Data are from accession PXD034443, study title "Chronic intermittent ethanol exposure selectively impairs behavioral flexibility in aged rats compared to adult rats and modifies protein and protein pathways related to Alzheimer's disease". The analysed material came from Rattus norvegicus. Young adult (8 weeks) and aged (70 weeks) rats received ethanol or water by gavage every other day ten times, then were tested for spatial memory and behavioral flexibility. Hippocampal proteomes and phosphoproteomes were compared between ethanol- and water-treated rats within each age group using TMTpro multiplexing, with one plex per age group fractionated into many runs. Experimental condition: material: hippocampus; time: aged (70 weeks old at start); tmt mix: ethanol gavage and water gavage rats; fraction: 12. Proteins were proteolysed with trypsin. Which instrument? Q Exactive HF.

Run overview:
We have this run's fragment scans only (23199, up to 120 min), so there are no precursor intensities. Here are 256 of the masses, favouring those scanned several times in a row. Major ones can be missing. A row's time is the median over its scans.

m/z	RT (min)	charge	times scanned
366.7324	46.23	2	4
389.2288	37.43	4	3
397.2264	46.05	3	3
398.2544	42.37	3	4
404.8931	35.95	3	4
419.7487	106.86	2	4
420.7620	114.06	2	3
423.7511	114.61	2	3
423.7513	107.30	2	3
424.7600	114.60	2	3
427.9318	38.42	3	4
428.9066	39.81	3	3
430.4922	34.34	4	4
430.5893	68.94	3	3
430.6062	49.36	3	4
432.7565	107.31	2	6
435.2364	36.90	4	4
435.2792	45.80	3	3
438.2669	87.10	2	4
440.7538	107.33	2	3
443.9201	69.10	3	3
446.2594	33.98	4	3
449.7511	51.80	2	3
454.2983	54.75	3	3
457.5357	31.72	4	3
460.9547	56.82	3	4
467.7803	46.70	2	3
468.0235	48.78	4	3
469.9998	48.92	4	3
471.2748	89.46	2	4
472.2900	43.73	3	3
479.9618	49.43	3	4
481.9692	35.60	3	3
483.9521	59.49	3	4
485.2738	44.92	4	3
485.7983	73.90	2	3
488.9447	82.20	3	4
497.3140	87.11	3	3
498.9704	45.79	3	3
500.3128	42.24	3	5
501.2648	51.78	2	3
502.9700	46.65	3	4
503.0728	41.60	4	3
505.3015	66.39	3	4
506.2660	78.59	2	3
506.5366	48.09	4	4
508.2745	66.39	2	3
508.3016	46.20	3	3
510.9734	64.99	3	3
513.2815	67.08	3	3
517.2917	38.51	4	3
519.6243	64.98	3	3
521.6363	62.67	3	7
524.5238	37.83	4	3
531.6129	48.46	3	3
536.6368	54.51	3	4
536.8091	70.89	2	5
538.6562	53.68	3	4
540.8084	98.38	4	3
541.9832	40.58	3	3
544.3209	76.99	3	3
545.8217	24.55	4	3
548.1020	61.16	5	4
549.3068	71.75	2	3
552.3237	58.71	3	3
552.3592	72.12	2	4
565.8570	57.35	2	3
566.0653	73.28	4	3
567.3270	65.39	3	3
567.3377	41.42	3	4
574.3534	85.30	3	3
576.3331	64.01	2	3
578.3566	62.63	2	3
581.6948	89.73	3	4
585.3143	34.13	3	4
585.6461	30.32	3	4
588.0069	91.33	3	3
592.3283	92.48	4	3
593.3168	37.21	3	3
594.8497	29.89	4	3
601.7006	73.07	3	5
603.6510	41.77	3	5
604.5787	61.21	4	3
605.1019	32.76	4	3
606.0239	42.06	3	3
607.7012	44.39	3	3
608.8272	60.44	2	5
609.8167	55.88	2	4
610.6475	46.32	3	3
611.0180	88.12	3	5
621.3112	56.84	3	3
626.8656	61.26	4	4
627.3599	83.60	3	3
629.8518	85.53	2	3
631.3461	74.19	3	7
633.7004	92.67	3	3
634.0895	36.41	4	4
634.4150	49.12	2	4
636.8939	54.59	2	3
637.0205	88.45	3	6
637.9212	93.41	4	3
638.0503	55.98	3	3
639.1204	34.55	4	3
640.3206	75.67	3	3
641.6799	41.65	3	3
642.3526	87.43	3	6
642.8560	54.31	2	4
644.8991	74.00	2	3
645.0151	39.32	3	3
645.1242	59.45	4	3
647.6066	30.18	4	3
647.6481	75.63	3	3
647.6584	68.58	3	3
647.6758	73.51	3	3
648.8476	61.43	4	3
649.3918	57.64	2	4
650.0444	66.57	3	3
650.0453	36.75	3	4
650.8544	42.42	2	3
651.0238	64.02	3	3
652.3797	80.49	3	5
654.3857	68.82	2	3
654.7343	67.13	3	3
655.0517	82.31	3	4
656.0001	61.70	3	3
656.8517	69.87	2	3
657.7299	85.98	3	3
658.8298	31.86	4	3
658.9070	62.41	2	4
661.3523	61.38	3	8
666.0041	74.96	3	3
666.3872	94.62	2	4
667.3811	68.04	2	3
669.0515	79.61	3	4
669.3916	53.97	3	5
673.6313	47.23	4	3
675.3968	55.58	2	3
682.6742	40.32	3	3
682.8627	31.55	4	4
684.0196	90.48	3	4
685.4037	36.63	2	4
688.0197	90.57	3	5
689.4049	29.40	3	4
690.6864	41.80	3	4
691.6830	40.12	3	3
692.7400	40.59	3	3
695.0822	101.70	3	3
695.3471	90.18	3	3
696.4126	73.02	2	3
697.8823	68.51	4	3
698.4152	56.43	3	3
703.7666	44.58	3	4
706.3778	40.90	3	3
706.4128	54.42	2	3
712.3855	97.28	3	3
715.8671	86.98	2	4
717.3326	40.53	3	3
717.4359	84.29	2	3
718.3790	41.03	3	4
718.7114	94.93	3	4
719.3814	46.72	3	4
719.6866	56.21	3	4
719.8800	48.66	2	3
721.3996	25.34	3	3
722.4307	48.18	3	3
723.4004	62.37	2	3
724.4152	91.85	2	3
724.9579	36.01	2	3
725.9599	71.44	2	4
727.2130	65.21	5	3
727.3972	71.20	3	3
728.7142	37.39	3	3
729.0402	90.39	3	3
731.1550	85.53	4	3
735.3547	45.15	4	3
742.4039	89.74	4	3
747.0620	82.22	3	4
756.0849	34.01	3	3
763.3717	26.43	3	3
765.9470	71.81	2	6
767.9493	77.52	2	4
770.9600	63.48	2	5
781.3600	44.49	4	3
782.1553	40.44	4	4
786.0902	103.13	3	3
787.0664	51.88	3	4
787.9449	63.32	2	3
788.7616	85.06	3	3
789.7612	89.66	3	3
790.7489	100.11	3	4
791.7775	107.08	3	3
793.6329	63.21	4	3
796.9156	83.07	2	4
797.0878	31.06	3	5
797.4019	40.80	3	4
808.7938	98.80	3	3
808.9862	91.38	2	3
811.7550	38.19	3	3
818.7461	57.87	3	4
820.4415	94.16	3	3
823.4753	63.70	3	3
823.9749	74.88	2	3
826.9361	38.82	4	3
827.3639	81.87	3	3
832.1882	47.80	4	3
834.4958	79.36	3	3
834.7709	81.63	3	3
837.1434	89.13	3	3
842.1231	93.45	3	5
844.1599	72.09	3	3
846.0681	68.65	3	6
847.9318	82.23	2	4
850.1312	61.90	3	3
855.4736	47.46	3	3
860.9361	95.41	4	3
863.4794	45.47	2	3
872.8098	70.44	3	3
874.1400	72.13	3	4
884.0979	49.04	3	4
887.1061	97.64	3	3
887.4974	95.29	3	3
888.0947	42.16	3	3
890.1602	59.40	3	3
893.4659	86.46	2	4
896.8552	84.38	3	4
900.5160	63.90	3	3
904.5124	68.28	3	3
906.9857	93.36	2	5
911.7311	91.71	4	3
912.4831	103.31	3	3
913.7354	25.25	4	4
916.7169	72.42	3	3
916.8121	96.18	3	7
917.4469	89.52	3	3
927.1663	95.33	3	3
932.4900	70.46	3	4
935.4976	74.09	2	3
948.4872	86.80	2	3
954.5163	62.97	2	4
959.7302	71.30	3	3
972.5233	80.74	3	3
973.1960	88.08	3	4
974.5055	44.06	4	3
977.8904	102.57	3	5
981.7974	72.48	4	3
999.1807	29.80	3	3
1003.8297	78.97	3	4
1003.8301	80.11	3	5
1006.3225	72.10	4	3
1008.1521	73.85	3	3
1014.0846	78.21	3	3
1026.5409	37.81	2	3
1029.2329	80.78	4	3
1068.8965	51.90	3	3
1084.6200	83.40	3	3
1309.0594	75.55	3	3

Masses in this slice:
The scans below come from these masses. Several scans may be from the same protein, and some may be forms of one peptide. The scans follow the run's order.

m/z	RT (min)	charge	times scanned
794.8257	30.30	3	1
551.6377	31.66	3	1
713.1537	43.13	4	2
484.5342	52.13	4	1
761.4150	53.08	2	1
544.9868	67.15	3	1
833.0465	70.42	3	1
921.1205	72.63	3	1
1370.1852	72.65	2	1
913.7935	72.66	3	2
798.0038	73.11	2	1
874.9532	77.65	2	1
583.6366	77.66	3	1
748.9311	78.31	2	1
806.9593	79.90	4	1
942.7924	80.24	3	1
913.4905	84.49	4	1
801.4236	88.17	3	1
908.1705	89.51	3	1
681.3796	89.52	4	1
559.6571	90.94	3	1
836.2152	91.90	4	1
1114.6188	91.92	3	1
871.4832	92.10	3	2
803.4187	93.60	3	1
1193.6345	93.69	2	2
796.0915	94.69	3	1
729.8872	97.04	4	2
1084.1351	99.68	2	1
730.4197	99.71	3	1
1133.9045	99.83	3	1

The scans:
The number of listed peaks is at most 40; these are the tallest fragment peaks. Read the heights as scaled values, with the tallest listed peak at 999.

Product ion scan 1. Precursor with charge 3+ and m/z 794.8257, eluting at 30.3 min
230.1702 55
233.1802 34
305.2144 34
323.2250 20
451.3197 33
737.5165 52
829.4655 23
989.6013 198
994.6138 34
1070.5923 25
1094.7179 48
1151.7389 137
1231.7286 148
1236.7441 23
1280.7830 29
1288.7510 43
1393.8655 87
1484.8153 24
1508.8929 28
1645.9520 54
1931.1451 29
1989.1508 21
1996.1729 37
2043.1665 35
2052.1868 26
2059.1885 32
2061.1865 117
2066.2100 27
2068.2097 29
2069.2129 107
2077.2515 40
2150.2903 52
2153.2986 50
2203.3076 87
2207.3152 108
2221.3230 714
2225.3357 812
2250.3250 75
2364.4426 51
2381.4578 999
Assigned peaks:
451.3197 → y1 +K(tmtpro)
1094.7179 → y4 +PNK(tmtpro)
1151.7389 → y5 +G
1280.7830 → y6 +E
1393.8655 → y7 +L
1508.8929 → y8 +D
1645.9520 → y9 +H
737.5165 → b1 +(tmtpro)-K(tmtpro)
989.6013 → b3 +HD
1231.7286 → b5 +LE
1288.7510 → b6 +G
305.2144 → cleaved tag
Candidates, best first:
  (tmtpro)-K(tmtpro)HDLEGPNK(tmtpro)K(tmtpro)	99%

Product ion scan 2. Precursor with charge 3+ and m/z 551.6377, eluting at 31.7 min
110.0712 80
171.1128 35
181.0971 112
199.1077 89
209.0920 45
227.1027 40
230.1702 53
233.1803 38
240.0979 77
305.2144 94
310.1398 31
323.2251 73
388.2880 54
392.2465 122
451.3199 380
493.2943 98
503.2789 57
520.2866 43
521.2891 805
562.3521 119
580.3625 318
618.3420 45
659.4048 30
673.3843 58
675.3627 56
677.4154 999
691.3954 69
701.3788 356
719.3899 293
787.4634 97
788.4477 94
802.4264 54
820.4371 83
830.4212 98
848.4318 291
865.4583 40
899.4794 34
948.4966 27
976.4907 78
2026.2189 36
Assigned peaks:
451.3199 → y1 +K(tmtpro)
580.3625 → y2 +E
677.4154 → y3 +P
392.2465 → b1 +(tmtpro)-S
521.2891 → b2 +E
618.3420 → b3 +P
719.3899 → b4 +T
848.4318 → b5 +E
976.4907 → b6 +Q
562.3521 → y2-H2O
659.4048 → y3-H2O
787.4634 → y4-H2O
788.4477 → y4-NH3
503.2789 → b2-H2O
701.3788 → b4-H2O
830.4212 → b5-H2O
493.2943 → a2
691.3954 → a4
820.4371 → a5
948.4966 → a6
171.1128 → int(PT-CO)
181.0971 → int(PT-H2O)
199.1077 → int(PT)
209.0920 → int(EP-H2O)
227.1027 → int(EP)
305.2144 → cleaved tag
Candidates, best first:
  (tmtpro)-SEPTEQPEK(tmtpro)	99%

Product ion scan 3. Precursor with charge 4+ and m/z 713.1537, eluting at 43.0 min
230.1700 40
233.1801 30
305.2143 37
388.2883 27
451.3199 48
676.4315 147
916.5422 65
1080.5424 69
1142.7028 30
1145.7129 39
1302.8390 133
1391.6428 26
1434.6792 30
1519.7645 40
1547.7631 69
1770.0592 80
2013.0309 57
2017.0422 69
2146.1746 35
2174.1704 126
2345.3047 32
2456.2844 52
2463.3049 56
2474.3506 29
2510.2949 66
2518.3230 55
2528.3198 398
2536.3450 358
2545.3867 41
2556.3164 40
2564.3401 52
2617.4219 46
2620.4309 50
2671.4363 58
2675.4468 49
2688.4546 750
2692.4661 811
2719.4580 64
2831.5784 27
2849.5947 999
Assigned peaks:
451.3199 → y1 +K(tmtpro)
676.4315 → y3 +PQ
1302.8390 → y6 +PPK(tmtpro)
1770.0592 → y10
2345.3047 → y15
2474.3506 → y16 +E
1080.5424 → b7
1434.6792 → b10 +PPC(cam)
1547.7631 → b11 +L
2174.1704 → b14 +PPK(tmtpro)
1519.7645 → a11
2146.1746 → a14
2849.5947 → precursor
305.2143 → cleaved tag
Candidates, best first:
  (tmtpro)-AEC(cam)GTTRPPC(cam)LPPK(tmtpro)PQK(tmtpro)	90%

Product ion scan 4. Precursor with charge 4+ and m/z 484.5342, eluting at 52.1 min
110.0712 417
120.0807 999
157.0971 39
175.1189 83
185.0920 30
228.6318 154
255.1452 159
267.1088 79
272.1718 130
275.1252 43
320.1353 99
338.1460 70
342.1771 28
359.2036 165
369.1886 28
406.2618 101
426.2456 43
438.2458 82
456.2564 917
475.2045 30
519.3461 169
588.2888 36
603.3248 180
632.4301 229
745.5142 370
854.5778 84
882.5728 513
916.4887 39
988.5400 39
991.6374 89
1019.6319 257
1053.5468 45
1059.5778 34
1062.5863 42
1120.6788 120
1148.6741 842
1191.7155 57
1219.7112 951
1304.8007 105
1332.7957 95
Assigned peaks:
175.1189 → y1 +R
272.1718 → y2 +P
359.2036 → y3 +S
456.2564 → y4 +P
228.6318 → y4++
603.3248 → y5 +F
916.4887 → y8 +EAI
1053.5468 → y9 +H
406.2618 → b1 +(tmtpro)-T
519.3461 → b2 +I
632.4301 → b3 +I
745.5142 → b4 +I
882.5728 → b5 +H
1019.6319 → b6 +H
1148.6741 → b7 +E
1219.7112 → b8 +A
1332.7957 → b9 +I
255.1452 → y2-NH3
342.1771 → y3-NH3
438.2458 → y4-H2O
854.5778 → a5
991.6374 → a6
1120.6788 → a7
1191.7155 → a8
1304.8007 → a9
157.0971 → int(PS-CO)
185.0920 → int(PS)
267.1088 → int(HE)
275.1252 → int(HH)
320.1353 → int(HEA-H2O)
338.1460 → int(HEA)
475.2045 → int(HHEA)
110.0712 → imm. H
120.0807 → imm. F
Candidates, best first:
  (tmtpro)-TIIIHHEAIFPSPR	99%

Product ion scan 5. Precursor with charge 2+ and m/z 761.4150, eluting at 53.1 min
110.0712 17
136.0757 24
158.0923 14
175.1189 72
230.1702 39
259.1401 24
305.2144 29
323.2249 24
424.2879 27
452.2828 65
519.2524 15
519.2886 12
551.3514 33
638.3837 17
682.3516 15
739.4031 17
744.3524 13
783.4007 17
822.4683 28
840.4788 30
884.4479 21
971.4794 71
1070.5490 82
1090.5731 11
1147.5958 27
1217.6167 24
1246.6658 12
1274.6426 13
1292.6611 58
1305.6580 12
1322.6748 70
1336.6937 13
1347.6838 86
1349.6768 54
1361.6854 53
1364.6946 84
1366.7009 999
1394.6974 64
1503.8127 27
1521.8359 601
Assigned peaks:
175.1189 → y1 +R
519.2886 → y5
682.3516 → y6 +Y
783.4007 → y7 +T
884.4479 → y8 +T
971.4794 → y9 +S
1070.5490 → y10 +V
452.2828 → b1 +(tmtpro)-F
551.3514 → b2 +V
638.3837 → b3 +S
840.4788 → b5 +TT
1090.5731 → b7 +YS
1147.5958 → b8 +G
1246.6658 → b9 +V
158.0923 → y1-NH3
259.1401 → y2-NH3
822.4683 → b5-H2O
424.2879 → a1
136.0757 → imm. Y
305.2144 → cleaved tag
Candidates, best first:
  (tmtpro)-FVSTTYSGVTR	99%

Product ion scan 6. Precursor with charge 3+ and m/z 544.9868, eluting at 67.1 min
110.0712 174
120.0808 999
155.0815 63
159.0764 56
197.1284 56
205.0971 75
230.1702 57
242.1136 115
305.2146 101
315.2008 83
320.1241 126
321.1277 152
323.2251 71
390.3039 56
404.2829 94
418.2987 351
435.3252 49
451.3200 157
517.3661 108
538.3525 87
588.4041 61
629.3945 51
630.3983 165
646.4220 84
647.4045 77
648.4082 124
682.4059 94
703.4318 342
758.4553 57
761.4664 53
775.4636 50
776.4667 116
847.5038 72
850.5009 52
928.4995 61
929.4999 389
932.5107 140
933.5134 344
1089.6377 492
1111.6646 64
Assigned peaks:
451.3200 → y1 +K(tmtpro)
538.3525 → y2 +S
682.4059 → y4 +GS
404.2829 → b1 +(tmtpro)-V
517.3661 → b2 +I
588.4041 → b3 +A
703.4318 → b4 +D
850.5009 → b5 +F
120.0808 → imm. F
305.2146 → cleaved tag
Candidates, best first:
  (tmtpro)-VIADFTGSSK(tmtpro)	99%

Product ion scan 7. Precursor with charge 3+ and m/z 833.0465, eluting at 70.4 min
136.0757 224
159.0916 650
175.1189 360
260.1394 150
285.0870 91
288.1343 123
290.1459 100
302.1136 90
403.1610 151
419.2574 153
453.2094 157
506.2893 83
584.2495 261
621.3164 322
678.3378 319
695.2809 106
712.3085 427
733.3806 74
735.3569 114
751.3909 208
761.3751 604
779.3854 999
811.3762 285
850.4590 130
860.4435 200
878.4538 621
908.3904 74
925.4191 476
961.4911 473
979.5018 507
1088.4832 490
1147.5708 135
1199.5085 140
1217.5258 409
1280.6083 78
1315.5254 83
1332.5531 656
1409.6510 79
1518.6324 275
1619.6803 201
Assigned peaks:
175.1189 → y1 +R
290.1459 → y2 +D
453.2094 → y3 +Y
584.2495 → y4 +M
712.3085 → y5 +Q
811.3762 → y6 +V
925.4191 → y7 +N
1088.4832 → y8 +Y
1217.5258 → y9 +E
1332.5531 → y10 +D
1518.6324 → y11 +W
1619.6803 → y12 +T
419.2574 → b1 +(tmtpro)-N
506.2893 → b2 +S
621.3164 → b3 +D
678.3378 → b4 +G
779.3854 → b5 +T
878.4538 → b6 +V
979.5018 → b7 +T
1280.6083 → b9 +WD
1409.6510 → b10 +E
695.2809 → y5-NH3
908.3904 → y7-NH3
1199.5085 → y9-H2O
1315.5254 → y10-NH3
761.3751 → b5-H2O
860.4435 → b6-H2O
961.4911 → b7-H2O
1147.5708 → b8-H2O
751.3909 → a5
850.4590 → a6
260.1394 → int(TW-CO)
288.1343 → int(TW)
302.1136 → int(WD)
403.1610 → int(TWD)
136.0757 → imm. Y
159.0916 → imm. W
Candidates, best first:
  (tmtpro)-NSDGTVTWDEYNVQMYDR	99%

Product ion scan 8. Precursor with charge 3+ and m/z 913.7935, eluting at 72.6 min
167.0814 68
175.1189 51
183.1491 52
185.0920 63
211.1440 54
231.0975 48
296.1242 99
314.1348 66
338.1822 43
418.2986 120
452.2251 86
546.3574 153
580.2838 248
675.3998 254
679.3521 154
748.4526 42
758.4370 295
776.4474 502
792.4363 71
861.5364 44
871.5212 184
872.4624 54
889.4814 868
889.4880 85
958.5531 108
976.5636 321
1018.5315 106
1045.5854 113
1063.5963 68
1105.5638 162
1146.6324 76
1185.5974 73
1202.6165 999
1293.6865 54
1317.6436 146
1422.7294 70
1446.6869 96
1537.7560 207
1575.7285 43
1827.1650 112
Assigned peaks:
175.1189 → y1 +R
338.1822 → y2 +Y
452.2251 → y3 +N
580.2838 → y4 +Q
679.3521 → y5 +V
792.4363 → y6 +L
889.4880 → y7 +P
1018.5315 → y8 +E
1105.5638 → y9 +S
1202.6165 → y10 +P
1317.6436 → y11 +D
1446.6869 → y12 +E
1575.7285 → y13 +E
418.2986 → b1 +(tmtpro)-L
546.3574 → b2 +Q
675.3998 → b3 +E
776.4474 → b4 +T
976.5636 → b6 +LS
1063.5963 → b7 +S
1293.6865 → b9 +TE
1422.7294 → b10 +E
1537.7560 → b11 +D
872.4624 → y7-NH3
1185.5974 → y10-NH3
758.4370 → b4-H2O
871.5212 → b5-H2O
958.5531 → b6-H2O
1045.5854 → b7-H2O
1146.6324 → b8-H2O
748.4526 → a4
167.0814 → int(PS-H2O)
183.1491 → int(PL-CO)
185.0920 → int(PS)
211.1440 → int(PL)
231.0975 → int(ET)
296.1242 → int(PSE-H2O)
314.1348 → int(PSE)
Candidates, best first:
  (tmtpro)-LQETLSSTEEDPSEPLVQNYR	99%

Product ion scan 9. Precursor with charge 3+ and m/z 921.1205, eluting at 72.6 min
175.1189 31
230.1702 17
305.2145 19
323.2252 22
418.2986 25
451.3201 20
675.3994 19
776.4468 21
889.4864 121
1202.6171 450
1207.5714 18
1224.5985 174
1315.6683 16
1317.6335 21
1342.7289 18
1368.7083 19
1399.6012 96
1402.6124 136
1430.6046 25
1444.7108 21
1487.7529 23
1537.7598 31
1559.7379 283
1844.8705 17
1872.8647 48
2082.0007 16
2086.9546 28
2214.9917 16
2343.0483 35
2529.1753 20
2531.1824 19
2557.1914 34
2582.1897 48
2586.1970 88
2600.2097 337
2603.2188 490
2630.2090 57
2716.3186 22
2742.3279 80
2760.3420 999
Assigned peaks:
175.1189 → y1 +R
889.4864 → y7
1202.6171 → y10 +PSE
1317.6335 → y11 +D
2086.9546 → y18
418.2986 → b1 +(tmtpro)-L
675.3994 → b3 +QE
776.4468 → b4 +T
1315.6683 → b9
1444.7108 → b10 +E
1559.7379 → b11 +D
1872.8647 → b14 +PSE
1844.8705 → a14
305.2145 → cleaved tag
Candidates, best first:
  (tmtpro)-LQETLSSTEEDPSEPLVQNYR + a sodium ion in place of a proton (+21.982 Da) (site open)	40%

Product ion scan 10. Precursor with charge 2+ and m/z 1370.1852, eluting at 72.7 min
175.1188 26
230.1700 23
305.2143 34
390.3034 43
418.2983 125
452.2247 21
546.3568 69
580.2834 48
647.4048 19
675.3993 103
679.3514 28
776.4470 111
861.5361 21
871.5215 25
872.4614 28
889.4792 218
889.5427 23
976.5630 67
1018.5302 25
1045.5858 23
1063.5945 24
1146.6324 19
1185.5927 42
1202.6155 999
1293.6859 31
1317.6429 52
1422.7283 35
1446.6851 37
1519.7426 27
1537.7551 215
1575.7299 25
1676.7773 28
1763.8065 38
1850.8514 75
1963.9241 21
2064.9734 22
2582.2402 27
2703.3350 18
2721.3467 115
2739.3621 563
Same neutral mass as scan 8, in a different charge state and at about the same time. The peaks in common include that scan's y3, y4, y5, y8, y10, y11, y12 and y13.
Assigned peaks:
175.1188 → y1 +R
452.2247 → y3 +NY
580.2834 → y4 +Q
679.3514 → y5 +V
1018.5302 → y8 +EPL
1202.6155 → y10 +PS
1317.6429 → y11 +D
1446.6851 → y12 +E
1575.7299 → y13 +E
1676.7773 → y14 +T
1763.8065 → y15 +S
1963.9241 → y17 +LS
2064.9734 → y18 +T
418.2983 → b1 +(tmtpro)-L
546.3568 → b2 +Q
675.3993 → b3 +E
776.4470 → b4 +T
976.5630 → b6 +LS
1063.5945 → b7 +S
1293.6859 → b9 +TE
1422.7283 → b10 +E
1537.7551 → b11 +D
872.4614 → y7-NH3
1185.5927 → y10-NH3
871.5215 → b5-H2O
1045.5858 → b7-H2O
1146.6324 → b8-H2O
1519.7426 → b11-H2O
390.3034 → a1
647.4048 → a3
2739.3621 → precursor
305.2143 → cleaved tag
Candidates, best first:
  (tmtpro)-LQETLSSTEEDPSEPLVQNYR	99%

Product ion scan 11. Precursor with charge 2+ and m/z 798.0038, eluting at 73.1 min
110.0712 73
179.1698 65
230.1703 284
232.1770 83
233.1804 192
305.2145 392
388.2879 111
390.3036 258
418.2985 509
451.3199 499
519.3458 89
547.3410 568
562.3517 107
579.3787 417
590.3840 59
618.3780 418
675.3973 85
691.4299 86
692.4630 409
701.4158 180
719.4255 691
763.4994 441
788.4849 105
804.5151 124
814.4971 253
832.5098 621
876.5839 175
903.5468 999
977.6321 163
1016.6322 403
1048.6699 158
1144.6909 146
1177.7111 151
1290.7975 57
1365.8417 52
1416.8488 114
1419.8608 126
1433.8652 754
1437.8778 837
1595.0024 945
Assigned peaks:
451.3199 → y1 +K(tmtpro)
579.3787 → y2 +Q
692.4630 → y3 +L
763.4994 → y4 +A
876.5839 → y5 +L
977.6321 → y6 +T
1048.6699 → y7 +A
1177.7111 → y8 +E
418.2985 → b1 +(tmtpro)-L
547.3410 → b2 +E
618.3780 → b3 +A
719.4255 → b4 +T
832.5098 → b5 +L
903.5468 → b6 +A
1016.6322 → b7 +L
1144.6909 → b8 +Q
562.3517 → y2-NH3
701.4158 → b4-H2O
814.4971 → b5-H2O
390.3036 → a1
519.3458 → a2
590.3840 → a3
691.4299 → a4
804.5151 → a5
1595.0024 → precursor
305.2145 → cleaved tag
Candidates, best first:
  (tmtpro)-LEATLALQK(tmtpro)	99%

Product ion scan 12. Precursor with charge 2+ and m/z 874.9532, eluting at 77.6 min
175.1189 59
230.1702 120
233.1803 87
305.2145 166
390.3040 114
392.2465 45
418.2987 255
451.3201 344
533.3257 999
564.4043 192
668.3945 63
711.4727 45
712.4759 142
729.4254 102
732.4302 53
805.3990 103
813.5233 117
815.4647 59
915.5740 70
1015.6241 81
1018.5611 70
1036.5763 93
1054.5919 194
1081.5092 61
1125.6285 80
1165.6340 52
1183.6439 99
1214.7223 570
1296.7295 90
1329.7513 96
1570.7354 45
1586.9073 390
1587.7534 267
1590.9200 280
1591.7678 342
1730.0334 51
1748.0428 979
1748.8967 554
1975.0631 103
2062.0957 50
Assigned peaks:
175.1189 → y1 +R
805.3990 → y8
1081.5092 → y10 +FE
392.2465 → b1 +(tmtpro)-S
668.3945 → b3 +YI
815.4647 → b4 +F
1748.8967 → precursor
305.2145 → cleaved tag
Candidates, best first:
  (tmtpro)-SYIFEGALGMSNR	90%

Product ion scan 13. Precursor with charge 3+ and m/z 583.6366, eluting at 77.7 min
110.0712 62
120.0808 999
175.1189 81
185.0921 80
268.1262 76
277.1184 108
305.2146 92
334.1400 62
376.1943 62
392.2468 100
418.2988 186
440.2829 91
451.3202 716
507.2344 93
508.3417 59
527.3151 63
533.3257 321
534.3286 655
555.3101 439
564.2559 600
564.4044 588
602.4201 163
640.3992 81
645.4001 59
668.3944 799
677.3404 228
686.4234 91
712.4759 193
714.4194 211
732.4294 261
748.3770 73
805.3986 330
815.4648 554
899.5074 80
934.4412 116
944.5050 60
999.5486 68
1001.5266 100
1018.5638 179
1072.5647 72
The same neutral mass as scan 12, in a different charge state and at about the same time. Shared peaks include that scan's b1, b3, b4, y1 and y8.
Assigned peaks:
175.1189 → y1 +R
376.1943 → y3 +SN
507.2344 → y4 +M
564.2559 → y5 +G
677.3404 → y6 +L
748.3770 → y7 +A
805.3986 → y8 +G
934.4412 → y9 +E
392.2468 → b1 +(tmtpro)-S
555.3101 → b2 +Y
668.3944 → b3 +I
815.4648 → b4 +F
944.5050 → b5 +E
1001.5266 → b6 +G
1072.5647 → b7 +A
527.3151 → a2
640.3992 → a3
277.1184 → int(FE)
334.1400 → int(FEG)
120.0808 → imm. F
305.2146 → cleaved tag
Candidates, best first:
  (tmtpro)-SYIFEGALGMSNR	99%

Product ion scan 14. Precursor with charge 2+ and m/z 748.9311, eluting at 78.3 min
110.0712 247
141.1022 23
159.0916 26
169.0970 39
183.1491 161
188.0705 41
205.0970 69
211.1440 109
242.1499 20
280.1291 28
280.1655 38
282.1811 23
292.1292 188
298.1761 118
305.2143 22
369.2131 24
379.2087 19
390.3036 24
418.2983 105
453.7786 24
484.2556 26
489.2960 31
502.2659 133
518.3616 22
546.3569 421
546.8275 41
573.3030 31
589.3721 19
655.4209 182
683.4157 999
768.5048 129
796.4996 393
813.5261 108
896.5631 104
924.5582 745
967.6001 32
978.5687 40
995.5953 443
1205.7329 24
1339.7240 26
Assigned peaks:
205.0970 → y1 +W
292.1292 → y2 +S
502.2659 → y4 +PL
573.3030 → y5 +A
418.2983 → b1 +(tmtpro)-L
546.3569 → b2 +Q
683.4157 → b3 +H
796.4996 → b4 +I
924.5582 → b5 +Q
995.5953 → b6 +A
546.8275 → b7++ +P
1205.7329 → b8 +L
484.2556 → y4-H2O
453.7786 → b5-H2O++
978.5687 → b6-NH3
489.2960 → b6-H2O++
390.3036 → a1
518.3616 → a2
655.4209 → a3
768.5048 → a4
896.5631 → a5
967.6001 → a6
141.1022 → int(AP-CO)
169.0970 → int(AP)
183.1491 → int(PL-CO)
211.1440 → int(PL)
242.1499 → int(IQ)
280.1655 → int(PLS-H2O)
282.1811 → int(APL)
298.1761 → int(PLS)
369.2131 → int(APLS)
379.2087 → int(QHI)
110.0712 → imm. H
159.0916 → imm. W
305.2143 → cleaved tag
Candidates, best first:
  (tmtpro)-LQHIQAPLSW	99%

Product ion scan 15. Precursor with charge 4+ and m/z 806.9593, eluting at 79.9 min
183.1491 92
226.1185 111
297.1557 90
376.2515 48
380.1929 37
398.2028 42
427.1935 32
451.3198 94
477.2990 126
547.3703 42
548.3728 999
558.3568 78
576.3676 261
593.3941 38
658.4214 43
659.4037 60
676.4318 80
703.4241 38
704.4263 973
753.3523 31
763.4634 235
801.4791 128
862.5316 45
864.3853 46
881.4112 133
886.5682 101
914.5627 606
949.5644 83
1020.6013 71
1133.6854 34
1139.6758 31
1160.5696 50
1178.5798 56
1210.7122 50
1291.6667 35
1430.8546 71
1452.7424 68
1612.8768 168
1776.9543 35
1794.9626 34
Assigned peaks:
451.3198 → y1 +K(tmtpro)
548.3728 → y2 +P
676.4318 → y3 +Q
763.4634 → y4 +S
862.5316 → y5 +V
949.5644 → y6 +S
1020.6013 → y7 +A
1133.6854 → y8 +L
1430.8546 → y11 +PSL
376.2515 → b1 +(tmtpro)-A
477.2990 → b2 +T
576.3676 → b3 +V
704.4263 → b4 +Q
801.4791 → b5 +P
914.5627 → b6 +L
1139.6758 → b8 +PQ
1210.7122 → b9 +A
1794.9626 → b15
658.4214 → y3-H2O
659.4037 → y3-NH3
558.3568 → b3-H2O
1776.9543 → b15-H2O
886.5682 → a6
226.1185 → int(QP)
297.1557 → int(PQA)
398.2028 → int(PQAT)
427.1935 → int(PSNQ)
Candidates, best first:
  (tmtpro)-ATVQPLPQATGPSNQPSLLASVSQPK(tmtpro)	99%

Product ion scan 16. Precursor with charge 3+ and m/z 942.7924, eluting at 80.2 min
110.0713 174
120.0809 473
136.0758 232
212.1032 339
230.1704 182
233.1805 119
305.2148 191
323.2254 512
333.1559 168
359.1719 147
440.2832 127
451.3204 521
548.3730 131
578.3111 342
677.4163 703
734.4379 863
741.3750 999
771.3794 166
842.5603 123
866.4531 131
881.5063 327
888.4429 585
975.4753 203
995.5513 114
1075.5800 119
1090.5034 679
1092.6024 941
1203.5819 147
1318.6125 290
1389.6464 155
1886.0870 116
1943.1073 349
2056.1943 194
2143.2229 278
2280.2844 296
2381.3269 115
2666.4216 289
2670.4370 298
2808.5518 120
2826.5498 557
Assigned peaks:
451.3204 → y1 +K(tmtpro)
677.4163 → y3 +PE
734.4379 → y4 +G
881.5063 → y5 +F
995.5513 → y6 +N
1092.6024 → y7 +P
578.3111 → b3 +(tmtpro)-DSA
741.3750 → b4 +Y
888.4429 → b5 +F
975.4753 → b6 +S
1090.5034 → b7 +D
1203.5819 → b8 +L
1318.6125 → b9 +D
1389.6464 → b10 +A
1075.5800 → y7-NH3
212.1032 → int(PN)
359.1719 → int(PNF)
120.0809 → imm. F
136.0758 → imm. Y
305.2148 → cleaved tag
Candidates, best first:
  (tmtpro)-DSAYFSDLDAESEPNFGPEK(tmtpro)	99%

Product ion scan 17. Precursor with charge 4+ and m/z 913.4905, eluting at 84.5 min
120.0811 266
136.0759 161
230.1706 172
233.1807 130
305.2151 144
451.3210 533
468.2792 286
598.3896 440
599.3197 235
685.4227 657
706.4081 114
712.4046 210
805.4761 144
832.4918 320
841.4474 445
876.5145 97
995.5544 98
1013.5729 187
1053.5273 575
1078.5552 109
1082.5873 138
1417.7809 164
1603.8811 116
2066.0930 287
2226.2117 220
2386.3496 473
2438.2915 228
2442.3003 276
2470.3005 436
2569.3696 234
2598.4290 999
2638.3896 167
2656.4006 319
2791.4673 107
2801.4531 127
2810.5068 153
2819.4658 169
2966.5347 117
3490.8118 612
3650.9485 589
Assigned peaks:
451.3210 → y1 +K(tmtpro)
598.3896 → y2 +F
685.4227 → y3 +S
832.4918 → y4 +F
995.5544 → y5 +Y
1082.5873 → y6 +S
2386.3496 → y14
2598.4290 → y16 +PD
2810.5068 → y18 +PD
468.2792 → b1 +(tmtpro)-Y
599.3197 → b2 +M
712.4046 → b3 +L
841.4474 → b4 +E
1053.5273 → b6 +PD
2066.0930 → b12
2470.3005 → b15 +IYQ
2569.3696 → b16 +V
2656.4006 → b17 +S
2819.4658 → b18 +Y
2966.5347 → b19 +F
2638.3896 → b17-H2O
2801.4531 → b18-H2O
2442.3003 → a15
2791.4673 → a18
3650.9485 → precursor
1013.5729 → int(PDPDK(tmtpro)R)
120.0811 → imm. F
136.0759 → imm. Y
305.2151 → cleaved tag
Candidates, best first:
  (tmtpro)-YMLEPDPDK(tmtpro)RPDIYQVSYFSFK(tmtpro)	99%

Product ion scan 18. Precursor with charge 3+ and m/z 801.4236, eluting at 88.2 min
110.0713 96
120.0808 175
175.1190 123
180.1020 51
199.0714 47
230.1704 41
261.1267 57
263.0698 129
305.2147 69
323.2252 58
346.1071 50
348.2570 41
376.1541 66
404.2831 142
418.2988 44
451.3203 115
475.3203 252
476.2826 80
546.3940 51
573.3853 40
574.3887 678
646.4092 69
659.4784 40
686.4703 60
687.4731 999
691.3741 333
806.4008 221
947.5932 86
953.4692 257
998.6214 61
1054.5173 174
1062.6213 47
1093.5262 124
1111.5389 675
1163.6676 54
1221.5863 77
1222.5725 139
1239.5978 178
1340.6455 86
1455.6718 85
Assigned peaks:
175.1190 → y1 +R
476.2826 → y4 +STL
691.3741 → y6 +SQ
806.4008 → y7 +D
953.4692 → y8 +F
1054.5173 → y9 +T
1111.5389 → y10 +G
1239.5978 → y11 +Q
1340.6455 → y12 +T
1455.6718 → y13 +D
404.2831 → b1 +(tmtpro)-V
475.3203 → b2 +A
574.3887 → b3 +V
687.4731 → b4 +L
947.5932 → b6 +LM(ox)
1062.6213 → b7 +D
1163.6676 → b8 +T
1093.5262 → y10-H2O
1221.5863 → y11-H2O
1222.5725 → y11-NH3
998.6214 → b7-CH4SO
546.3940 → a3
659.4784 → a4
261.1267 → int(LM(ox))
263.0698 → int(M(ox)D)
376.1541 → int(LM(ox)D)
120.0808 → imm. F
305.2147 → cleaved tag
Candidates, best first:
  (tmtpro)-VAVLLM(ox)DTQGTFDSQSTLR	99%

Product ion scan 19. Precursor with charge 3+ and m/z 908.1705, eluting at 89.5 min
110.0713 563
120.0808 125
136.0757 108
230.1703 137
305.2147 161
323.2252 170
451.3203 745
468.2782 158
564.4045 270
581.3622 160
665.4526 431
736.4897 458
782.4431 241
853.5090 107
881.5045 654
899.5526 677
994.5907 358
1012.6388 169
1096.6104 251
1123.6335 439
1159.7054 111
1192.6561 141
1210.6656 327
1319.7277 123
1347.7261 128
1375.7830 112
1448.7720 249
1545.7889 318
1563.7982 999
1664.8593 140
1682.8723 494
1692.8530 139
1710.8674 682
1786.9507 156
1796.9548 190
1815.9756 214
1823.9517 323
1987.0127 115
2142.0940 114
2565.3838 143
Assigned peaks:
451.3203 → y1 +K(tmtpro)
564.4045 → y2 +I
665.4526 → y3 +T
736.4897 → y4 +A
899.5526 → y5 +Y
1012.6388 → y6 +I
1159.7054 → y7 +F
1375.7830 → y9 +TD
468.2782 → b1 +(tmtpro)-Y
581.3622 → b2 +L
782.4431 → b4 +SN
881.5045 → b5 +V
994.5907 → b6 +I
1123.6335 → b7 +E
1210.6656 → b8 +S
1347.7261 → b9 +H
1448.7720 → b10 +T
1563.7982 → b11 +D
1710.8674 → b12 +F
1823.9517 → b13 +I
1987.0127 → b14 +Y
1192.6561 → b8-H2O
1545.7889 → b11-H2O
1692.8530 → b12-H2O
853.5090 → a5
1319.7277 → a9
1682.8723 → a12
110.0713 → imm. H
120.0808 → imm. F
136.0757 → imm. Y
305.2147 → cleaved tag
Candidates, best first:
  (tmtpro)-YLSNVIESHTDFIYATIK(tmtpro)	99%

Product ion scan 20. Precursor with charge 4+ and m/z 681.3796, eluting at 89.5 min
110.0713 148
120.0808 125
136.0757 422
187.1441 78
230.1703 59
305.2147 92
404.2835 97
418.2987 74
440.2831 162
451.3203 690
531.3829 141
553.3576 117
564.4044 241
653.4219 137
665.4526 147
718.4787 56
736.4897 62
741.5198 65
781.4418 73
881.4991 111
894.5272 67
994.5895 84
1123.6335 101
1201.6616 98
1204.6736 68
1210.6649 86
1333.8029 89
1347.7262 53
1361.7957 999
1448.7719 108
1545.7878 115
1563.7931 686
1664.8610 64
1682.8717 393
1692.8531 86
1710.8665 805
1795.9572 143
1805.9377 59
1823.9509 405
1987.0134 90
Same neutral mass as scan 19, in a different charge state and at about the same time. The peaks in common include that scan's b11, b12, b13, b14, y1, y2, y3 and y4.
Assigned peaks:
451.3203 → y1 +K(tmtpro)
564.4044 → y2 +I
665.4526 → y3 +T
736.4897 → y4 +A
881.4991 → b5
994.5895 → b6 +I
1123.6335 → b7 +E
1210.6649 → b8 +S
1347.7262 → b9 +H
1448.7719 → b10 +T
1563.7931 → b11 +D
1710.8665 → b12 +F
1823.9509 → b13 +I
1987.0134 → b14 +Y
718.4787 → y4-H2O
1545.7878 → b11-H2O
1692.8531 → b12-H2O
1805.9377 → b13-H2O
440.2831 → a1
1682.8717 → a12
1795.9572 → a13
110.0713 → imm. H
120.0808 → imm. F
136.0757 → imm. Y
305.2147 → cleaved tag
Candidates, best first:
  (tmtpro)-YLSNVIESHTDFIYATIK(tmtpro)	98%

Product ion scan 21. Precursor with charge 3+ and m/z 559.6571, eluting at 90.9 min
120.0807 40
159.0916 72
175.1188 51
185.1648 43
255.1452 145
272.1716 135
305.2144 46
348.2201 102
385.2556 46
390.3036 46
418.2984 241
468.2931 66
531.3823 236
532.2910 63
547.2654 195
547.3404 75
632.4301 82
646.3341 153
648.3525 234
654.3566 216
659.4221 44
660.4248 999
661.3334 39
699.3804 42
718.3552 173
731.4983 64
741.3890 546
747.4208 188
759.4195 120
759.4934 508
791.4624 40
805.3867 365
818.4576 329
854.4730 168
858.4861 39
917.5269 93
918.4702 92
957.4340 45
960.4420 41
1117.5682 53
Assigned peaks:
175.1188 → y1 +R
272.1716 → y2 +P
385.2556 → y3 +L
532.2910 → y4 +M(ox)
661.3334 → y5 +E
718.3552 → y6 +G
805.3867 → y7 +S
918.4702 → y8 +L
418.2984 → b1 +(tmtpro)-L
531.3823 → b2 +L
660.4248 → b3 +E
759.4934 → b4 +V
255.1452 → y2-NH3
468.2931 → y4-CH4SO
654.3566 → y6-CH4SO
741.3890 → y7-CH4SO
854.4730 → y8-CH4SO
390.3036 → a1
632.4301 → a3
731.4983 → a4
305.2144 → cleaved tag
Candidates, best first:
  (tmtpro)-LLEVLSGEM(ox)LPR	99%

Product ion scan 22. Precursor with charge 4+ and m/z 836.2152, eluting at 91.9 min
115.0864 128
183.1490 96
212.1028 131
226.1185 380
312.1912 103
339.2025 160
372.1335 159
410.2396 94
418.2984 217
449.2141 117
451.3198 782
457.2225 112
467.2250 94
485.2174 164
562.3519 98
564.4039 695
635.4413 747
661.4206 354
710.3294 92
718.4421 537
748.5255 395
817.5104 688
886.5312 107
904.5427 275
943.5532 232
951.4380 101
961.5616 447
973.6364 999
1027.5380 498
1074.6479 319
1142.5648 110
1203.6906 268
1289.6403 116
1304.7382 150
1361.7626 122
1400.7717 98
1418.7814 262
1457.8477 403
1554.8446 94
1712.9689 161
Assigned peaks:
451.3198 → y1 +K(tmtpro)
564.4039 → y2 +L
635.4413 → y3 +A
748.5255 → y4 +L
973.6364 → y6 +PQ
1457.8477 → y11
1712.9689 → y14 +PGT
418.2984 → b1 +(tmtpro)-I
562.3519 → b3 +SG
661.4206 → b4 +V
718.4421 → b5 +G
817.5104 → b6 +V
904.5427 → b7 +S
961.5616 → b8 +G
1074.6479 → b9 +L
1203.6906 → b10 +E
1304.7382 → b11 +T
1361.7626 → b12 +G
1418.7814 → b13 +G
886.5312 → b7-H2O
943.5532 → b8-H2O
1400.7717 → b13-H2O
1554.8446 → b15-H2O
212.1028 → int(GGP)
226.1185 → int(PQ)
339.2025 → int(LPQ)
372.1335 → int(PGGC(cam))
410.2396 → int(PQLA)
467.2250 → int(PGGPGT)
485.2174 → int(PGGC(cam)L)
Candidates, best first:
  (tmtpro)-ISGVGVSGLETGGPGGPGTPGGC(cam)LPQLALK(tmtpro)	99%

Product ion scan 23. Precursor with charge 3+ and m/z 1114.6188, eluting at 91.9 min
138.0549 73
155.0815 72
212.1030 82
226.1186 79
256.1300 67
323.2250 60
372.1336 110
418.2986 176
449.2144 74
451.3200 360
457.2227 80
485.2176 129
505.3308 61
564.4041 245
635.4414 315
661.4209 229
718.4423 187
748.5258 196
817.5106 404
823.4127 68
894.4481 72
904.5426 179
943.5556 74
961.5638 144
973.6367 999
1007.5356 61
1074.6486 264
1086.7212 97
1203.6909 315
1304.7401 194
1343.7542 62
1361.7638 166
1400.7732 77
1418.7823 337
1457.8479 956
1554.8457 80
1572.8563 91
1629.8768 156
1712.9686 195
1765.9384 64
The same neutral mass as scan 22, in a different charge state and at about the same time. The peaks in common include that scan's b13, y1, y2, y3, y4, y6, y11 and y14.
Assigned peaks:
451.3200 → y1 +K(tmtpro)
564.4041 → y2 +L
635.4414 → y3 +A
748.5258 → y4 +L
973.6367 → y6 +PQ
1086.7212 → y7 +L
1457.8479 → y11
1712.9686 → y14 +PGT
418.2986 → b1 +(tmtpro)-I
505.3308 → b2 +S
661.4209 → b4 +GV
718.4423 → b5 +G
817.5106 → b6 +V
904.5426 → b7 +S
961.5638 → b8 +G
1074.6486 → b9 +L
1203.6909 → b10 +E
1304.7401 → b11 +T
1361.7638 → b12 +G
1418.7823 → b13 +G
1572.8563 → b15 +PG
1629.8768 → b16 +G
943.5556 → b8-H2O
1343.7542 → b12-H2O
1400.7732 → b13-H2O
1554.8457 → b15-H2O
1765.9384 → b18-H2O
155.0815 → int(GP)
212.1030 → int(GGP)
226.1186 → int(PQ)
256.1300 → int(PGT)
372.1336 → int(PGGC(cam))
485.2176 → int(PGGC(cam)L)
Candidates, best first:
  (tmtpro)-ISGVGVSGLETGGPGGPGTPGGC(cam)LPQLALK(tmtpro)	99%

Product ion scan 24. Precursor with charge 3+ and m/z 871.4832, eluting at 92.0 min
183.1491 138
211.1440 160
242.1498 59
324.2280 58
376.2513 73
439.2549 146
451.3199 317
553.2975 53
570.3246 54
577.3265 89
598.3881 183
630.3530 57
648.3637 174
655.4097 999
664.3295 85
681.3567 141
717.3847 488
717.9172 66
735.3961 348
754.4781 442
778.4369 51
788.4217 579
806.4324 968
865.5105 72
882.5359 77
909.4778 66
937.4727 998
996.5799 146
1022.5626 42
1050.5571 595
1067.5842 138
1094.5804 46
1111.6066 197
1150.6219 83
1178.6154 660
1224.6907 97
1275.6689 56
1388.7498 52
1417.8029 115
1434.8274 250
Assigned peaks:
451.3199 → y1 +K(tmtpro)
598.3881 → y2 +F
655.4097 → y3 +G
754.4781 → y4 +V
882.5359 → y5 +Q
996.5799 → y6 +N
1111.6066 → y7 +D
1224.6907 → y8 +L
1434.8274 → y10 +PL
717.9172 → y10++
376.2513 → b1 +(tmtpro)-A
577.3265 → b4 +GGS
648.3637 → b5 +A
735.3961 → b6 +S
806.4324 → b7 +A
937.4727 → b8 +M
1050.5571 → b9 +L
1178.6154 → b10 +Q
1275.6689 → b11 +P
1388.7498 → b12 +L
865.5105 → y5-NH3
1094.5804 → y7-NH3
1417.8029 → y10-NH3
630.3530 → b5-H2O
717.3847 → b6-H2O
788.4217 → b7-H2O
778.4369 → a7
909.4778 → a8
1022.5626 → a9
1150.6219 → a10
183.1491 → int(PL-CO)
211.1440 → int(PL)
242.1498 → int(LQ)
324.2280 → int(PLL)
439.2549 → int(PLLD)
553.2975 → int(PLLDN)
681.3567 → int(PLLDNQ)
Candidates, best first:
  (tmtpro)-AGGSASAMLQPLLDNQVGFK(tmtpro)	99%

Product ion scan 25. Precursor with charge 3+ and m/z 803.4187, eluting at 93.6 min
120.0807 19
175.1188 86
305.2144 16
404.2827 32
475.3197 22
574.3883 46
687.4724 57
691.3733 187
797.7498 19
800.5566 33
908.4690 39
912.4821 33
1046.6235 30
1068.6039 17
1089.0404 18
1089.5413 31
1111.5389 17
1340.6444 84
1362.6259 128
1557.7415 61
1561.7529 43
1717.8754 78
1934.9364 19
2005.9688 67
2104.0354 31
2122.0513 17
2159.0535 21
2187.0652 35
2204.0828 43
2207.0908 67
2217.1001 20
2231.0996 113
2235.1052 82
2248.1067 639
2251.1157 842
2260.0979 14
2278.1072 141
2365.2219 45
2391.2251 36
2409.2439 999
Relative to scan 18, the neutral mass is about 5.99 Da heavier. Shared peaks include that scan's b1, b2, b3, b4, y1, y6, y10 and y12. Shifted by that mass: scan 18's b7 to 1068.6039.
Assigned peaks:
175.1188 → y1 +R
691.3733 → y6
1111.5389 → y10
1340.6444 → y12 +TQ
404.2827 → b1 +(tmtpro)-V
475.3197 → b2 +A
574.3883 → b3 +V
687.4724 → b4 +L
800.5566 → b5 +L
1068.6039 → b7 +MD(na)
1717.8754 → b13
2104.0354 → b17-NH3
2217.1001 → b18-NH3
797.7498 → precursor-NH3+++
120.0807 → imm. F
305.2144 → cleaved tag
Candidates, best first:
  (tmtpro)-VAVLLMDTQGTFDSQSTLR plus a sodium ion in place of a proton (+21.982 Da), site not determined	90%

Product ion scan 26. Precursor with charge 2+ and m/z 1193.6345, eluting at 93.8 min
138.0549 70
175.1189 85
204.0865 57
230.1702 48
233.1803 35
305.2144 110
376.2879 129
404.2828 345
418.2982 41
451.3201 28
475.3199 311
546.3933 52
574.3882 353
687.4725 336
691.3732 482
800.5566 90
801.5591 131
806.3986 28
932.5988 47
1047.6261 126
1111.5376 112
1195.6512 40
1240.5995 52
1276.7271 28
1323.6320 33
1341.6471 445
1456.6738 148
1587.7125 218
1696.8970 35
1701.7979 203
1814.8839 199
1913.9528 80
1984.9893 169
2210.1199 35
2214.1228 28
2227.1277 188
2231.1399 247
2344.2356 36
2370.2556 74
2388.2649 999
Against scan 18, the neutral mass is about 15.99 Da lighter. Shared peaks include that scan's b1, b2, b3, b4, y1, y6, y7 and y10.
Assigned peaks:
175.1189 → y1 +R
691.3732 → y6
806.3986 → y7 +D
1111.5376 → y10 +GTF
404.2828 → b1 +(tmtpro)-V
475.3199 → b2 +A
574.3882 → b3 +V
687.4725 → b4 +L
800.5566 → b5 +L
376.2879 → a1
546.3933 → a3
305.2144 → cleaved tag
Candidates, best first:
  (tmtpro)-VAVLLMDTQGTFDSQSTLR	99%

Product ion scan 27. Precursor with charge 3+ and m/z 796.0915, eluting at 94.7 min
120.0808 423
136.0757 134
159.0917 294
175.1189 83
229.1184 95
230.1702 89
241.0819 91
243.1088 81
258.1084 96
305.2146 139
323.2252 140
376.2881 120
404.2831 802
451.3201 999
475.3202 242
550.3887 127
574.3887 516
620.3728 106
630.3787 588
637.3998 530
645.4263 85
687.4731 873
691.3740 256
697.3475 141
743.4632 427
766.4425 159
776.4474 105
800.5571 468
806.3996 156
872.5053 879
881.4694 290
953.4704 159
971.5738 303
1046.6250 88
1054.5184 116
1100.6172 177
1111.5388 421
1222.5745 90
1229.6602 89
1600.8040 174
Same neutral mass as scan 26, in a different charge state. The peaks in common include that scan's b2, b3, b4, b5, y1, y6, y7 and y10.
Assigned peaks:
175.1189 → y1 +R
691.3740 → y6
806.3996 → y7 +D
953.4704 → y8 +F
1054.5184 → y9 +T
1111.5388 → y10 +G
404.2831 → b1 +(tmtpro)-V
475.3202 → b2 +A
574.3887 → b3 +V
687.4731 → b4 +L
800.5571 → b5 +L
1046.6250 → b7 +MD
1222.5745 → y11-NH3
376.2881 → a1
120.0808 → imm. F
305.2146 → cleaved tag
Candidates, best first:
  (tmtpro)-VAVLLMDTQGTFDSQSTLR	99%
Further peaks fit a co-eluting peptide: (tmtpro)-VPELEVEEENQVQEMTLDEWK(tmtpro)/4 at m/z 796.41, with y1 451.3201, b3 630.3787, y2 637.3998, b4 743.4632, y3 766.4425, b5 872.5053, y4 881.4694, b6 971.5738, b7 1100.6172, b8 1229.6602, b11 1600.8040

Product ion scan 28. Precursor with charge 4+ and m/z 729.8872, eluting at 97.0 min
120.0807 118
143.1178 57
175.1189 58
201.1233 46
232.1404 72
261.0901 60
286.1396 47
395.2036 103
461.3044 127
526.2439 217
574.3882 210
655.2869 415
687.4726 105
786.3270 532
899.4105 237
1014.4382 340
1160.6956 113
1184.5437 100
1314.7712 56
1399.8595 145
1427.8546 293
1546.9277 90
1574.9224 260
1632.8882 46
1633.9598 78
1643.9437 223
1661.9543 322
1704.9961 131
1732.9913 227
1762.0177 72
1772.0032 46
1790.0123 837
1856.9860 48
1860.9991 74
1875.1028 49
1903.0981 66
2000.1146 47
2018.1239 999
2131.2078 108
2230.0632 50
Assigned peaks:
175.1189 → y1 +R
232.1404 → y2 +G
395.2036 → y3 +Y
526.2439 → y4 +M
655.2869 → y5 +E
786.3270 → y6 +M
899.4105 → y7 +L
1014.4382 → y8 +D
1184.5437 → y10 +GL
2230.0632 → y20
461.3044 → b2 +(tmtpro)-GV
574.3882 → b3 +I
687.4726 → b4 +L
1160.6956 → b8
1314.7712 → b10 +PG
1427.8546 → b11 +I
1574.9224 → b12 +F
1661.9543 → b13 +S
1732.9913 → b14 +A
1790.0123 → b15 +G
1903.0981 → b16 +L
2018.1239 → b17 +D
2131.2078 → b18 +L
1643.9437 → b13-H2O
1772.0032 → b15-H2O
2000.1146 → b17-H2O
1399.8595 → a11
1546.9277 → a12
1633.9598 → a13
1704.9961 → a14
1762.0177 → a15
1875.1028 → a16
261.0901 → int(ME)
286.1396 → int(GLD)
120.0807 → imm. F
Candidates, best first:
  (tmtpro)-GVILTSERPGIFSAGLDLMEMYGR	99%

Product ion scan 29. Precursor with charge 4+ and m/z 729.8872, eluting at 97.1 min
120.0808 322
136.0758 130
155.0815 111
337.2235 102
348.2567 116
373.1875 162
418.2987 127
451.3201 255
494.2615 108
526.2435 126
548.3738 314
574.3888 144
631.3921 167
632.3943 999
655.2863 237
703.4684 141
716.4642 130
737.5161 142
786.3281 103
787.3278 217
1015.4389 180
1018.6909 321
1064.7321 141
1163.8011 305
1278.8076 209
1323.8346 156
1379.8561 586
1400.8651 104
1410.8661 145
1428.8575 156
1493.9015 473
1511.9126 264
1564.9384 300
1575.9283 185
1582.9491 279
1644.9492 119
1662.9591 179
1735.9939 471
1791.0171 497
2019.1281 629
Same precursor as scan 28 and at about the same time. Shared peaks include that scan's b3, y4, y5 and y6.
Assigned peaks:
526.2435 → y4
655.2863 → y5 +E
786.3281 → y6 +M
574.3888 → b3 +(tmtpro)-GVI
1644.9492 → b13-NH3
120.0808 → imm. F
136.0758 → imm. Y
Candidates, best first:
  (tmtpro)-GVILTSERPGIFSAGLDLMEMYGR	60%

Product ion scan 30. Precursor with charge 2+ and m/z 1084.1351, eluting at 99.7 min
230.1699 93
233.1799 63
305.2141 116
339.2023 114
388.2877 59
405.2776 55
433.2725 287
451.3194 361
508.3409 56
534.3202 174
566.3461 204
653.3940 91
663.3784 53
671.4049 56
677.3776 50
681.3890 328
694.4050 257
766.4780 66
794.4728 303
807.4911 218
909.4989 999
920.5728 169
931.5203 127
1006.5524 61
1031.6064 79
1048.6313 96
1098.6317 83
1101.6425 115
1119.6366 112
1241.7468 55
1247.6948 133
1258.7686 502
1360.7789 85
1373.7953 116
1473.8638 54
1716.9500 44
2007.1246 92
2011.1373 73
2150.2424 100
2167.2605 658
Assigned peaks:
451.3194 → y1 +K(tmtpro)
566.3461 → y2 +D
694.4050 → y3 +Q
807.4911 → y4 +L
920.5728 → y5 +L
1048.6313 → y6 +Q
1258.7686 → y8 +PL
1373.7953 → y9 +D
433.2725 → b1 +(tmtpro)-Q
534.3202 → b2 +T
681.3890 → b3 +F
794.4728 → b4 +I
909.4989 → b5 +D
1006.5524 → b6 +P
1119.6366 → b7 +L
1247.6948 → b8 +Q
1360.7789 → b9 +L
1473.8638 → b10 +L
1716.9500 → b12 +QD
677.3776 → y3-NH3
1031.6064 → y6-NH3
1241.7468 → y8-NH3
663.3784 → b3-H2O
405.2776 → a1
653.3940 → a3
766.4780 → a4
2167.2605 → precursor
339.2023 → int(PLQ)
305.2141 → cleaved tag
Candidates, best first:
  (tmtpro)-QTFIDPLQLLQDK(tmtpro)	99%

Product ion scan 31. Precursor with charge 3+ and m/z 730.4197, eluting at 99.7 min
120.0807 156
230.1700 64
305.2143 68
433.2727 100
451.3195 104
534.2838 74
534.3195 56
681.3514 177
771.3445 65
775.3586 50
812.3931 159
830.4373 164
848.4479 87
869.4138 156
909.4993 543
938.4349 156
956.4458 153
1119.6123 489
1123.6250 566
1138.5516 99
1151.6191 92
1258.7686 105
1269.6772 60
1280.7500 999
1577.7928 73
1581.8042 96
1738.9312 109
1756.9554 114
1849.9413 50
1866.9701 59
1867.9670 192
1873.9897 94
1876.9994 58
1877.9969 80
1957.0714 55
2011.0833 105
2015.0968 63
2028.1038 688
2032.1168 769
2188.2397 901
Assigned peaks: no assignments
Candidates, best first: unknown

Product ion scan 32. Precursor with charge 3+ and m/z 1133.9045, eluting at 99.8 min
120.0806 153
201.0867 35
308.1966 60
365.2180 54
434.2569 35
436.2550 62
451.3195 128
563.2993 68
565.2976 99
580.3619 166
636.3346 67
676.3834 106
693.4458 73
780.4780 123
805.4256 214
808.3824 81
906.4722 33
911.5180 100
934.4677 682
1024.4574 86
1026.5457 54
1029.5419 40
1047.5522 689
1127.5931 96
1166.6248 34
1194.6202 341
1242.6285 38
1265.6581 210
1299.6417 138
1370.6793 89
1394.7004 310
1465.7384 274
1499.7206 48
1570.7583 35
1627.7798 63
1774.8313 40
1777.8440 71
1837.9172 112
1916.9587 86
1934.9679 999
Assigned peaks:
451.3195 → y1 +K(tmtpro)
580.3619 → y2 +E
693.4458 → y3 +I
780.4780 → y4 +S
911.5180 → y5 +M
1026.5457 → y6 +D
1127.5931 → y7 +T
1242.6285 → y8 +D
1299.6417 → y9 +G
1370.6793 → y10 +A
1499.7206 → y11 +E
1570.7583 → y12 +A
1627.7798 → y13 +G
1837.9172 → y15 +PL
1934.9679 → y16 +P
434.2569 → b1 +(tmtpro)-E
563.2993 → b2 +E
676.3834 → b3 +L
805.4256 → b4 +E
934.4677 → b5 +E
1047.5522 → b6 +L
1194.6202 → b7 +F
1265.6581 → b8 +A
1394.7004 → b9 +E
1465.7384 → b10 +A
1916.9587 → y16-H2O
1029.5419 → b6-H2O
906.4722 → a5
1166.6248 → a7
201.0867 → int(AE)
308.1966 → int(PPL)
365.2180 → int(PPLG)
436.2550 → int(PPLGA)
565.2976 → int(PPLGAE)
120.0806 → imm. F
Candidates, best first:
  (tmtpro)-EELEELFAEAPPLGAEAGDTDMSIEK(tmtpro)	99%

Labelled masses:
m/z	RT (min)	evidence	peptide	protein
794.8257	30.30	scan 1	(tmtpro)-K(tmtpro)HDLEGPNK(tmtpro)K(tmtpro)	Spectrin beta chain (A6HCB4)
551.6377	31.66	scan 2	(tmtpro)-SEPTEQPEK(tmtpro)	Atl1
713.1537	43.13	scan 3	(tmtpro)-AEC(cam)GTTRPPC(cam)LPPK(tmtpro)PQK(tmtpro)	Srgap3
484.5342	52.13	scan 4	(tmtpro)-TIIIHHEAIFPSPR	Srgap3
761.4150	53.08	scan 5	(tmtpro)-FVSTTYSGVTR	KRT1 of Homo sapiens (or a close relative), a contaminant
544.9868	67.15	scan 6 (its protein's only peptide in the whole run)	(tmtpro)-VIADFTGSSK(tmtpro)	Aptx (rests on one peptide)
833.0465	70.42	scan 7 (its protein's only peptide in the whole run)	(tmtpro)-NSDGTVTWDEYNVQMYDR	Rcn2 (rests on one peptide)
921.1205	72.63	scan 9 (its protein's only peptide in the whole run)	(tmtpro)-LQETLSSTEEDPSEPLVQNYR plus a sodium ion in place of a proton (+21.982 Da), site not determined (only a guess)	Ca14, if the peptide is right (rests on one peptide)
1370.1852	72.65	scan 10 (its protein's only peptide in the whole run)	(tmtpro)-LQETLSSTEEDPSEPLVQNYR	Ca14 (rests on one peptide)
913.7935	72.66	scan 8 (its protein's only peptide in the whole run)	(tmtpro)-LQETLSSTEEDPSEPLVQNYR	Ca14 (rests on one peptide)
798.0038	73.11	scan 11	(tmtpro)-LEATLALQK(tmtpro)	Spectrin beta chain (A6HCB4)
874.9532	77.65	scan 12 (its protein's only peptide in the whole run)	(tmtpro)-SYIFEGALGMSNR	Vma21 (rests on one peptide)
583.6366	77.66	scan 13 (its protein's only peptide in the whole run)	(tmtpro)-SYIFEGALGMSNR	Vma21 (rests on one peptide)
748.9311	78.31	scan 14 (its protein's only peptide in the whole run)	(tmtpro)-LQHIQAPLSW	Mettl7a (rests on one peptide)
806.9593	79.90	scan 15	(tmtpro)-ATVQPLPQATGPSNQPSLLASVSQPK(tmtpro)	Aak1
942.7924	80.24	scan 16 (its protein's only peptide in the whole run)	(tmtpro)-DSAYFSDLDAESEPNFGPEK(tmtpro)	Aatk (rests on one peptide)
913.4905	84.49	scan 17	(tmtpro)-YMLEPDPDK(tmtpro)RPDIYQVSYFSFK(tmtpro)	Aak1
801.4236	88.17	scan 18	(tmtpro)-VAVLLM(ox)DTQGTFDSQSTLR	Atl1
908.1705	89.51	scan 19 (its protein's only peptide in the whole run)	(tmtpro)-YLSNVIESHTDFIYATIK(tmtpro)	Iars1 (rests on one peptide)
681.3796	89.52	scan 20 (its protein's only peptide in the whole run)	(tmtpro)-YLSNVIESHTDFIYATIK(tmtpro)	Iars1 (rests on one peptide)
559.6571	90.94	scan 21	(tmtpro)-LLEVLSGEM(ox)LPR	Spectrin beta chain (A6HCB4)
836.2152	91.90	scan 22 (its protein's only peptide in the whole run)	(tmtpro)-ISGVGVSGLETGGPGGPGTPGGC(cam)LPQLALK(tmtpro)	Pex11b (rests on one peptide)
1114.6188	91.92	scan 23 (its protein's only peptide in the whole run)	(tmtpro)-ISGVGVSGLETGGPGGPGTPGGC(cam)LPQLALK(tmtpro)	Pex11b (rests on one peptide)
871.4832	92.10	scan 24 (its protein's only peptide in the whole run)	(tmtpro)-AGGSASAMLQPLLDNQVGFK(tmtpro)	Psmb1 (rests on one peptide)
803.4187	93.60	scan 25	(tmtpro)-VAVLLMDTQGTFDSQSTLR, carrying a sodium ion in place of a proton (+21.982 Da) at an undetermined site	Atl1
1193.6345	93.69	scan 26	(tmtpro)-VAVLLMDTQGTFDSQSTLR	Atl1
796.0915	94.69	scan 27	(tmtpro)-VAVLLMDTQGTFDSQSTLR	Atl1
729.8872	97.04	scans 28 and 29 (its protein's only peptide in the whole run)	(tmtpro)-GVILTSERPGIFSAGLDLMEMYGR	Eci1 (rests on one peptide)
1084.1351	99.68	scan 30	(tmtpro)-QTFIDPLQLLQDK(tmtpro)	Sh3gl3
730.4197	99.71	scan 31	not assigned	-
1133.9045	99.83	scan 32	(tmtpro)-EELEELFAEAPPLGAEAGDTDMSIEK(tmtpro)	Spectrin beta chain (A6HCB4)

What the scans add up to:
- Scans 1, 11, 21 and 32: 4 peptides of Spectrin beta chain (LOC314251, A6HCB4). These scans cover residues 91-102, 524-532, 1443-1468 and 2207-2216 of its 2347 residues.
- Scans 2, 18, 25, 26 and 27: 2 peptides of Atlastin-1 (Atl1, Q6PST4). These scans cover residues 140-158 and 547-555 of its 558 residues.
- Scans 3 and 4: 2 peptides of SLIT-ROBO Rho GTPase-activating protein 3 (Srgap3, F1M5M9). These scans cover residues 473-489 and 685-698 of its 1099 residues.
- Scans 15 and 17: 2 peptides of AP2-associated protein kinase 1 (Aak1, P0C1X8). These scans cover residues 291-312 and 393-418 of its 962 residues.